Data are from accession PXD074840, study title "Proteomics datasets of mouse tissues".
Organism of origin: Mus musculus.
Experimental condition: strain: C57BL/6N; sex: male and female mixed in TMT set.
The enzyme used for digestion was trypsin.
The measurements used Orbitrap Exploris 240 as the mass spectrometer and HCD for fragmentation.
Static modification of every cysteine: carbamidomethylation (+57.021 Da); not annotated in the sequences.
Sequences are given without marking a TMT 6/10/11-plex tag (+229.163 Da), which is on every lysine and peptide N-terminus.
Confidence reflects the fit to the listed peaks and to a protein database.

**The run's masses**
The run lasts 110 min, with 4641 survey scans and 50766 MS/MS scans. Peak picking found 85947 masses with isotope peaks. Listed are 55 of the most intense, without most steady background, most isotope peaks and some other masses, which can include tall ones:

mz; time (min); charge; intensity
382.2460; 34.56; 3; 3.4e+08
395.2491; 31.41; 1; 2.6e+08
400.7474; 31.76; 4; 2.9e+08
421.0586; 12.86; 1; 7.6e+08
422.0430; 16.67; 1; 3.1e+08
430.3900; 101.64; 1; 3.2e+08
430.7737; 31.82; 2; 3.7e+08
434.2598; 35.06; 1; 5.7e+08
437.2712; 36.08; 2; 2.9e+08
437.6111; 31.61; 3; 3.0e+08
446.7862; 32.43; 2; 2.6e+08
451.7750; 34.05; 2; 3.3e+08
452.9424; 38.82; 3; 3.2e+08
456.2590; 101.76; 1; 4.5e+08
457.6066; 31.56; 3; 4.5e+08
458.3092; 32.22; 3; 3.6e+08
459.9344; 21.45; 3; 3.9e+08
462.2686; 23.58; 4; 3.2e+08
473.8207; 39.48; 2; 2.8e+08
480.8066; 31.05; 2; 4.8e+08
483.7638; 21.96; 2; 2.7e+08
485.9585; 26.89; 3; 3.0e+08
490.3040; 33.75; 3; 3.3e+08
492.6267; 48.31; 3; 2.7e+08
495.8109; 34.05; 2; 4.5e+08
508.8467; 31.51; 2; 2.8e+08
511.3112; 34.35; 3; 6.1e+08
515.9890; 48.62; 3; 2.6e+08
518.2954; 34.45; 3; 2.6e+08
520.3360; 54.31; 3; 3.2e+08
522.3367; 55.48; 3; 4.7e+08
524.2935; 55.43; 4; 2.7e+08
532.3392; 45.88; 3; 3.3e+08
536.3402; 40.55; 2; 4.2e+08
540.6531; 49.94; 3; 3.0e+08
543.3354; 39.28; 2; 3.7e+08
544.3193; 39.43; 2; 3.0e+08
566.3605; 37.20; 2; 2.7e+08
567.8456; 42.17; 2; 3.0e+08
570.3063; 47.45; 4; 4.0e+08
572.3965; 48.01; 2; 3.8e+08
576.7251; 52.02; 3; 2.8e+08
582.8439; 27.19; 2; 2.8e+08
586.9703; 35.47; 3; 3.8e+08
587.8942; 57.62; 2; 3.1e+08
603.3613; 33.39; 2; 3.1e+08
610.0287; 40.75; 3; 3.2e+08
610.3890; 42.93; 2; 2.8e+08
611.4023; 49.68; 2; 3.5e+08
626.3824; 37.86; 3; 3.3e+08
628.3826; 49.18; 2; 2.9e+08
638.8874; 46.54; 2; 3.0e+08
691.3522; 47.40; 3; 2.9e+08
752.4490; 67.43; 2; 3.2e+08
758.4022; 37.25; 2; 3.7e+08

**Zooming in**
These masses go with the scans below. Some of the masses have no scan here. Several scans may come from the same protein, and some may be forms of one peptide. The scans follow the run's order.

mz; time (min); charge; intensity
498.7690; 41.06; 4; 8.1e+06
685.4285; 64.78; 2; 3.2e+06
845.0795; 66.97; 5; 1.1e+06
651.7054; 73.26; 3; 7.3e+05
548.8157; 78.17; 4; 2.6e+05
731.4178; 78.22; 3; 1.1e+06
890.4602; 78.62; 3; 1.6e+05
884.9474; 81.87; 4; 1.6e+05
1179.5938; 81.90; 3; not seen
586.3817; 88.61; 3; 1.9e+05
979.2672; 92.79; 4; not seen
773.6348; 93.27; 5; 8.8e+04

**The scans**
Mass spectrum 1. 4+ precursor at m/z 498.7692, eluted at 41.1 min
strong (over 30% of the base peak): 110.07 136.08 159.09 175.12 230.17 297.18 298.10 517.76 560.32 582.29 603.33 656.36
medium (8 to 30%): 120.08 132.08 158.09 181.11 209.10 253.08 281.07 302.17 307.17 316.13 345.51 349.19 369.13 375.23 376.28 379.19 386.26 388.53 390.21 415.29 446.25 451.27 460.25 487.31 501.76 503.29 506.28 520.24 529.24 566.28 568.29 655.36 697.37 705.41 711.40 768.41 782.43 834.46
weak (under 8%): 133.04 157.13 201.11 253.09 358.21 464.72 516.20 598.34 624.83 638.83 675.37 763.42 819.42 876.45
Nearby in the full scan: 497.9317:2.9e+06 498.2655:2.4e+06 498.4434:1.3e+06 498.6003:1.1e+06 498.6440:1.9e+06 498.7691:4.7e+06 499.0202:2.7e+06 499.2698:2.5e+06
Ranked matches:
1) VGHSTAHDEIIPMSIR | secure
Fragment matches: Imm-H at 110.07, y5 at 603.33, b8(2+) at 517.76, cleaved tag at 230.17, b9(2+) at 582.29, y1 at 175.12, b6 at 782.43, y4 at 506.28, b8(3+) at 345.51, b7(2+) at 460.25, y5(2+) at 302.17, y3 at 375.23, b7(3+) at 307.17, b9(3+) at 388.53, y1-NH3 at 158.09, b5 at 711.40, b2 at 386.26, PMS internal at 316.13, b10(2+) at 638.83, y3-NH3 at 358.21

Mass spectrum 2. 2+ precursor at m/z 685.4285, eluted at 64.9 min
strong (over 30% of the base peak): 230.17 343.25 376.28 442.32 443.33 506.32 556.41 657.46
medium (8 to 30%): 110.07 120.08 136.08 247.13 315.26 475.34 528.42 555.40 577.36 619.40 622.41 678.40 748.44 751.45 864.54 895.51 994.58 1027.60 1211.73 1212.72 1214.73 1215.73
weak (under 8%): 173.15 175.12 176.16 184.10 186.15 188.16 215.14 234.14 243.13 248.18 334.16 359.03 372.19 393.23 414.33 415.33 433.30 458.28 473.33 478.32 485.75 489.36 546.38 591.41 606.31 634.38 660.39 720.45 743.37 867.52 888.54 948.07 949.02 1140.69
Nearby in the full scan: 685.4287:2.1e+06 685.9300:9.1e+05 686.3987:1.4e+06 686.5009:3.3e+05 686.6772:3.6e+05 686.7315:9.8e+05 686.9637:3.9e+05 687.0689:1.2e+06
Ranked matches:
1) LYIEFVK | secure
Fragment matches: cleaved tag at 230.17, b1 at 343.25, y1 at 376.28, b2 at 506.32, a1 at 315.26, b4 at 748.44, y4 at 751.45, y6 at 1027.60, Imm-F at 120.08, y3 at 622.41, b5 at 895.51, y2 at 475.34, y5 at 864.54, b3 at 619.40, Imm-Y at 136.08, b6 at 994.58, a2 at 478.32, a5 at 867.52, a3 at 591.41, a4 at 720.45

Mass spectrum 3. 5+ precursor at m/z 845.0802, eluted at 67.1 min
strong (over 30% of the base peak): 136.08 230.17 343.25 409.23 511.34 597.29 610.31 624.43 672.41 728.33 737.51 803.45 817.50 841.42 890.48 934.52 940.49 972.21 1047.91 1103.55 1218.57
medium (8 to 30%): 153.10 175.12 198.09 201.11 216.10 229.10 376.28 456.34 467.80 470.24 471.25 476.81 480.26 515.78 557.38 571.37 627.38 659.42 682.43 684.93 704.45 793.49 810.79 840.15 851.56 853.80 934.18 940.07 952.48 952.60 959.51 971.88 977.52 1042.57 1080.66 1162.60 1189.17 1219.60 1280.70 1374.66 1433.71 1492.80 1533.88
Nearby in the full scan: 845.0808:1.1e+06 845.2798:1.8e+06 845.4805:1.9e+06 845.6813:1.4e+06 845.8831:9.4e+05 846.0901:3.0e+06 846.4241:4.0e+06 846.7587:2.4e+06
Ranked matches:
1) IPALLNTQPMLQLEYTATDRHPQALKDVQTK | secure
Fragment matches: b4 at 624.43, b5 at 737.51, y8-NH3(2+) at 672.41, y23(3+) at 1047.91, y21(3+)+i at 972.21, b1 at 343.25, Imm-Y at 136.08, y20(3+)+i at 934.52, cleaved tag at 230.17, b3 at 511.34, b6 at 851.56, y18(3+) at 853.80, y10(2+) at 793.49, b8 at 1080.66, y20(3+) at 934.18, y17(3+) at 810.79, y4 at 704.45, y1 at 376.28, QPML internal at 470.24, y21(3+) at 971.88, y12(2+) at 940.07, b7 at 952.60

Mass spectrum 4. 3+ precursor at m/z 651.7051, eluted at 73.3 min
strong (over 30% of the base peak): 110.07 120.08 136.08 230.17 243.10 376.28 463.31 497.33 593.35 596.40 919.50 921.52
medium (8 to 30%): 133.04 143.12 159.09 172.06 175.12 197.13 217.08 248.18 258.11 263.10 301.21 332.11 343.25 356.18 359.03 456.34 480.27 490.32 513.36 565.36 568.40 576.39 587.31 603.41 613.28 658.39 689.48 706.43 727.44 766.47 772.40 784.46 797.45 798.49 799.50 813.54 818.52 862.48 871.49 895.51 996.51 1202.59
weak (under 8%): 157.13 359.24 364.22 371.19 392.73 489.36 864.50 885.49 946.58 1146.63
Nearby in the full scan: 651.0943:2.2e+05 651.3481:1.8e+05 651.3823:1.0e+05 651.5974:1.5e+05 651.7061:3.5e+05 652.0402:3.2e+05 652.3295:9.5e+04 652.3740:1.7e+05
Ranked matches:
1) SYIITGGLGGFGLELAR | secure
Fragment matches: Imm-F at 120.08, cleaved tag at 230.17, b3 at 593.35, y9 at 919.50, Imm-Y at 136.08, b7 at 921.52, b4 at 706.43, y1 at 175.12, y6 at 658.39, b2 at 480.27, y8 at 862.48, a3 at 565.36, b6 at 864.50, y12 at 1146.63, y3 at 359.24

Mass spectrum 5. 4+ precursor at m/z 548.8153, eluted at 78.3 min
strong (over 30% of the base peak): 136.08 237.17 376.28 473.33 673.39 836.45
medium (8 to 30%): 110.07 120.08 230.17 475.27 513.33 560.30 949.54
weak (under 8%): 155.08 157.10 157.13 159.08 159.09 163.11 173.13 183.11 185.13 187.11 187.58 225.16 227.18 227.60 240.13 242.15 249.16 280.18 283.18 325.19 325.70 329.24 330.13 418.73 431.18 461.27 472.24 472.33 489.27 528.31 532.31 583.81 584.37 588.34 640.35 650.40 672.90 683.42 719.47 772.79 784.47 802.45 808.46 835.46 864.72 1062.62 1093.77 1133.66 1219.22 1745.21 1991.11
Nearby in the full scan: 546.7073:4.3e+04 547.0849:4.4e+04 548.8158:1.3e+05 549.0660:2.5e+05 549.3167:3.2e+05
Ranked matches:
1) VCALYILAGTVDDVPK | secure
Fragment matches: y2 at 473.33, b5 at 836.45, b4 at 673.39, y2(2+) at 237.17, Imm-Y at 136.08, y1 at 376.28, b6 at 949.54, b3 at 560.30, cleaved tag at 230.17, b2 at 489.27, VDD internal at 330.13, AL internal at 185.13, LAG internal at 242.15, b7 at 1062.62, y5 at 802.45, a3 at 532.31, AL-CO internal at 157.13, y13-NH3(2+) at 808.46, b1 at 329.24, b8 at 1133.66, IL internal at 227.18, a2 at 461.27, GT internal at 159.08, TVDD internal at 431.18

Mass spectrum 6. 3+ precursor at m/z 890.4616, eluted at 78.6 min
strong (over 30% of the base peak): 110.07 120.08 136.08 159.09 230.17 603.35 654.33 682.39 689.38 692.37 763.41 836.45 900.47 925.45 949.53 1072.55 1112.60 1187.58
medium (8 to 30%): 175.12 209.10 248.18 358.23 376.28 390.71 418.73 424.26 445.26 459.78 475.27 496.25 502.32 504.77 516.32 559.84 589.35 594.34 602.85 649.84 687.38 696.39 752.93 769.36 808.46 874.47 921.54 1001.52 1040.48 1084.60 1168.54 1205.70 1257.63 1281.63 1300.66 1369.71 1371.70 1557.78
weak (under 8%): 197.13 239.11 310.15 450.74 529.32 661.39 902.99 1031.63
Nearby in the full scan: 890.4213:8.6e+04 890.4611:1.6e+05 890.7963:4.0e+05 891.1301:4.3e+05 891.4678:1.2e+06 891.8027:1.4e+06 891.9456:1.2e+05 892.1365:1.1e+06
Ranked matches:
1) QSPFFLYWAIDATHAPVYASR | secure
Fragment matches: Imm-W at 159.09, b5 at 836.45, b6 at 949.53, Imm-Y at 136.08, y6 at 692.37, Imm-H at 110.07, b7 at 1112.60, Imm-F at 120.08, b4 at 689.38, y7 at 763.41, cleaved tag at 230.17, y11 at 1187.58, y10 at 1072.55, y8 at 900.47, y13 at 1371.70, y12 at 1300.66, b2 at 445.26, a5 at 808.46, y1 at 175.12, y9 at 1001.52, b1 at 358.23, a6 at 921.54, HA internal at 209.10, b9 at 1369.71, y14 at 1557.78, a7 at 1084.60, y4 at 496.25, ATH internal at 310.15, TH internal at 239.11, a4 at 661.39, y8(2+) at 450.74, PV internal at 197.13

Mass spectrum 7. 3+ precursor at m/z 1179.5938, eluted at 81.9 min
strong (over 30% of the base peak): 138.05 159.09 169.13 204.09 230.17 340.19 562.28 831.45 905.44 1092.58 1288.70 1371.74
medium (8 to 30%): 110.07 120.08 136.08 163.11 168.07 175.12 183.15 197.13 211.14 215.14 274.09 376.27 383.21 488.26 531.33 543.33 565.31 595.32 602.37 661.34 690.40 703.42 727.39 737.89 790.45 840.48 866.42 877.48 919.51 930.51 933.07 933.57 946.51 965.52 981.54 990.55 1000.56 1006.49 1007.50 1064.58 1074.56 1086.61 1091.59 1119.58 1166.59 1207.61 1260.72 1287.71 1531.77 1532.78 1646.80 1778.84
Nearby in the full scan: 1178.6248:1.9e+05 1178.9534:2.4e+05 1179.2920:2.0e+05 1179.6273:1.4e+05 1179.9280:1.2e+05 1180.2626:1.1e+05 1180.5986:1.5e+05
Ranked matches:
1) STLATSSSQPVWLTAMDCPTSGVVGLVNCLR | secure
Fragment matches: b9 at 1092.58, b11 at 1288.70, cleaved tag at 230.17, Imm-W at 159.09, y13 at 1371.74, y7 at 831.45, y4 at 562.28, PV-CO internal at 169.13, y1 at 175.12, y8 at 930.51, b9-H2O at 1074.56, b4 at 602.37, y10 at 1086.61, PV internal at 197.13, y5 at 661.34, b5 at 703.42, b3 at 531.33, b7 at 877.48, y14+i at 1532.78, PVW internal at 383.21, y15 at 1646.80, y14 at 1531.77, b6 at 790.45, b8-H2O at 946.51, a9 at 1064.58, TL internal at 215.14

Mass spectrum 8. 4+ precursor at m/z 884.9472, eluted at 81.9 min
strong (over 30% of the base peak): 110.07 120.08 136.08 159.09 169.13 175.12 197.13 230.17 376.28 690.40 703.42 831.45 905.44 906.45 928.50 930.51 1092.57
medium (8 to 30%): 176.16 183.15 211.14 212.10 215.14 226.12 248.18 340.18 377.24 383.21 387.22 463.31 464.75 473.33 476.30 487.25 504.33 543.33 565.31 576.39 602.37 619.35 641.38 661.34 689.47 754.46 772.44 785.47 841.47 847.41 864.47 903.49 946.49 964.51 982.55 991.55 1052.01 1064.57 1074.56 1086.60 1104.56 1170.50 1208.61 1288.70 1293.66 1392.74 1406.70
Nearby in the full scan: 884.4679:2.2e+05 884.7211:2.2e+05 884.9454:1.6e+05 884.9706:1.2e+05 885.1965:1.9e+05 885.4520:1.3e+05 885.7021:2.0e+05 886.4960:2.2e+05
Same neutral mass as scan 7, at another charge and at about the same time. Shared peaks include that scan's b5, b9, b11, y1, y5, y7, y8 and y10.
Ranked matches:
1) STLATSSSQPVWLTAMDCPTSGVVGLVNCLR | probable
Fragment matches: cleaved tag at 230.17, b9 at 1092.57, Imm-W at 159.09, y7 at 831.45, y1 at 175.12, y8 at 930.51, b5 at 703.42, TLAT internal at 387.22, b4 at 602.37, b6-H2O at 772.44, y5 at 661.34, PVW internal at 383.21, b9-H2O at 1074.56, b11 at 1288.70, y10 at 1086.60, b8 at 964.51, a9 at 1064.57

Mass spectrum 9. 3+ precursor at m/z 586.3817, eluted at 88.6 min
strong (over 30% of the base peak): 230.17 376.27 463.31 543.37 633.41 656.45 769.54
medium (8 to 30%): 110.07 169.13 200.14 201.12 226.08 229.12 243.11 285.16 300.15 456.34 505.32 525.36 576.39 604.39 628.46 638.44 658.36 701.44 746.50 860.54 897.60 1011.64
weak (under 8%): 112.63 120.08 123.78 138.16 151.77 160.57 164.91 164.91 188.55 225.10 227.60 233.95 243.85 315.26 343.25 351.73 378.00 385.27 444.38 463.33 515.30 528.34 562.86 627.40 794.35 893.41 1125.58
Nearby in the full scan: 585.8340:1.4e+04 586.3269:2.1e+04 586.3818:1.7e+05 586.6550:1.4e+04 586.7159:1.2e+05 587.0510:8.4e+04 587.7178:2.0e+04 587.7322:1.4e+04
Ranked matches:
1) ILSLLQNLGISK | secure
Fragment matches: b4 at 656.45, y4 at 633.41, y2 at 463.31, b5 at 769.54, b3 at 543.37, y1 at 376.27, cleaved tag at 230.17, b6 at 897.60, b4-H2O at 638.44, b2 at 456.34, y3 at 576.39, b3-H2O at 525.36, QN internal at 243.11, y5 at 746.50, LS internal at 201.12, b7 at 1011.64, a4 at 628.46, y6 at 860.54, NLG internal at 285.16, b1 at 343.25, a1 at 315.26

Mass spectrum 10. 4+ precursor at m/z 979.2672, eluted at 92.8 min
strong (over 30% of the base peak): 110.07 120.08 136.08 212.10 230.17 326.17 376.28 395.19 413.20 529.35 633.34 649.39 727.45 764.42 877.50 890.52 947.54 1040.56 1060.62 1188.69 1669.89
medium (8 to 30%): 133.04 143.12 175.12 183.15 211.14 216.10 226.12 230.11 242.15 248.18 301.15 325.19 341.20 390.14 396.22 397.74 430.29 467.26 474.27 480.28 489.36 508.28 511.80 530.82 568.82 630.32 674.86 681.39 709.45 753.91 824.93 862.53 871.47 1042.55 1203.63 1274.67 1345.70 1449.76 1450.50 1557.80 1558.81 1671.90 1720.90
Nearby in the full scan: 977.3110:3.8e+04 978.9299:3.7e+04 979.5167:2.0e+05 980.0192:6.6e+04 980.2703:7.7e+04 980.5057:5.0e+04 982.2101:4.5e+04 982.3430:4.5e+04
Ranked matches:
1) LSVPTYGLQCTQAAPLDSIPNLAAYYIDCIK | secure
Fragment matches: y1 at 376.28, b3 at 529.35, b7 at 947.54, Imm-Y at 136.08, y4 at 764.42, PLD internal at 326.17, y3 at 649.39, y6 at 1040.56, b8 at 1060.62, y5 at 877.50, b9 at 1188.69, PN internal at 212.10, b6 at 890.52, y12 at 1669.89, b5 at 727.45, PLDS internal at 413.20, cleaved tag at 230.17, y9 at 1345.70, b2 at 430.29, y7 at 1203.63, y8 at 1274.67, IPN internal at 325.19, y2 at 489.36, Imm-C(cam) at 133.04, PNLAA internal at 467.26, b5-H2O at 709.45, QCT internal at 390.14, PNLA internal at 396.22, PL internal at 211.14, PL-CO internal at 183.15, TQ internal at 230.11, PNLAAY internal at 630.32, TQA internal at 301.15, a6 at 862.53, LQ internal at 242.15, b11 at 1449.76

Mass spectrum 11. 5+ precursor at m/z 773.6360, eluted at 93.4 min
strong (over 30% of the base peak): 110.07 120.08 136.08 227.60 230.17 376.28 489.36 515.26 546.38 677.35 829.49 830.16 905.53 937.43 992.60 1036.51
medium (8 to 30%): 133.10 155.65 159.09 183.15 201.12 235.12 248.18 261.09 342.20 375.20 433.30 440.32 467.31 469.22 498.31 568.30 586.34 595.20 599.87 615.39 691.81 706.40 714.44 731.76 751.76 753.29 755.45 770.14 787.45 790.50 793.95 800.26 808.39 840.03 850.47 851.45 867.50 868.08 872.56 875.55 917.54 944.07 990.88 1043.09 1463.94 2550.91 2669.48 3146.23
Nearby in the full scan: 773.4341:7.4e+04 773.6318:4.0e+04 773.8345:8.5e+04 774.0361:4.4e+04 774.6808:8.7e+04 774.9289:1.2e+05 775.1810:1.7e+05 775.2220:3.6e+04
Ranked matches:
1) ISSCMEVLDLFLNQPHAVLSSFVLAEKK isolated at M+1 | probable
Fragment matches: Imm-F at 120.08, y14(2+) at 992.60, y1 at 376.28, Imm-H at 110.07, b6 at 937.43, cleaved tag at 230.17, b4 at 677.35, y18(3+) at 829.49, y20(3+) at 905.53, b7 at 1036.51, b5 at 808.39, FLN internal at 375.20, y12(2+) at 875.55, y10(2+) at 790.50, y11(2+) at 840.03, y13(2+) at 944.07, y4(2+) at 467.31, EVL internal at 342.20

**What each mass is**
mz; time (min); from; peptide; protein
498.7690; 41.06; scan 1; VGHSTAHDEIIPMSIR; Mlec
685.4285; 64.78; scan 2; LYIEFVK; Mlec
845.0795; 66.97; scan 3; IPALLNTQPMLQLEYTATDRHPQALKDVQTK; Fasn
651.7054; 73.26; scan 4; SYIITGGLGGFGLELAR; Fasn
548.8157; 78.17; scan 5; VCALYILAGTVDDVPK; Mlec
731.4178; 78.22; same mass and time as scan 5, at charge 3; VCALYILAGTVDDVPK; Mlec
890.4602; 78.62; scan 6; QSPFFLYWAIDATHAPVYASR; Galns
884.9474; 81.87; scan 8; STLATSSSQPVWLTAMDCPTSGVVGLVNCLR; Fasn
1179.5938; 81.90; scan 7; STLATSSSQPVWLTAMDCPTSGVVGLVNCLR; Fasn
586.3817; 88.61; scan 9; ILSLLQNLGISK; Galns
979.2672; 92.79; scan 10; LSVPTYGLQCTQAAPLDSIPNLAAYYIDCIK; Fasn
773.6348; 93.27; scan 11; ISSCMEVLDLFLNQPHAVLSSFVLAEKK isolated at M+1; Fasn

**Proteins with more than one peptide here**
- Scans 1, 2 and 5: 3 peptides of Malectin (Mlec, Q6ZQI3). These scans cover residues 158-173, 190-196 and 204-219 of its 291 residues.
- Scans 3, 4, 7, 8, 10 and 11: 5 peptides of Fatty acid synthase (Fasn, P19096). These scans cover residues 1251-1281, 1424-1454, 1879-1895, 2081-2108 and 2257-2287 of its 2504 residues.
- Scans 6 and 9: 2 peptides of N-acetylgalactosamine-6-sulfatase (Galns, Q571E4). These scans cover residues 221-241 and 266-277 of its 520 residues.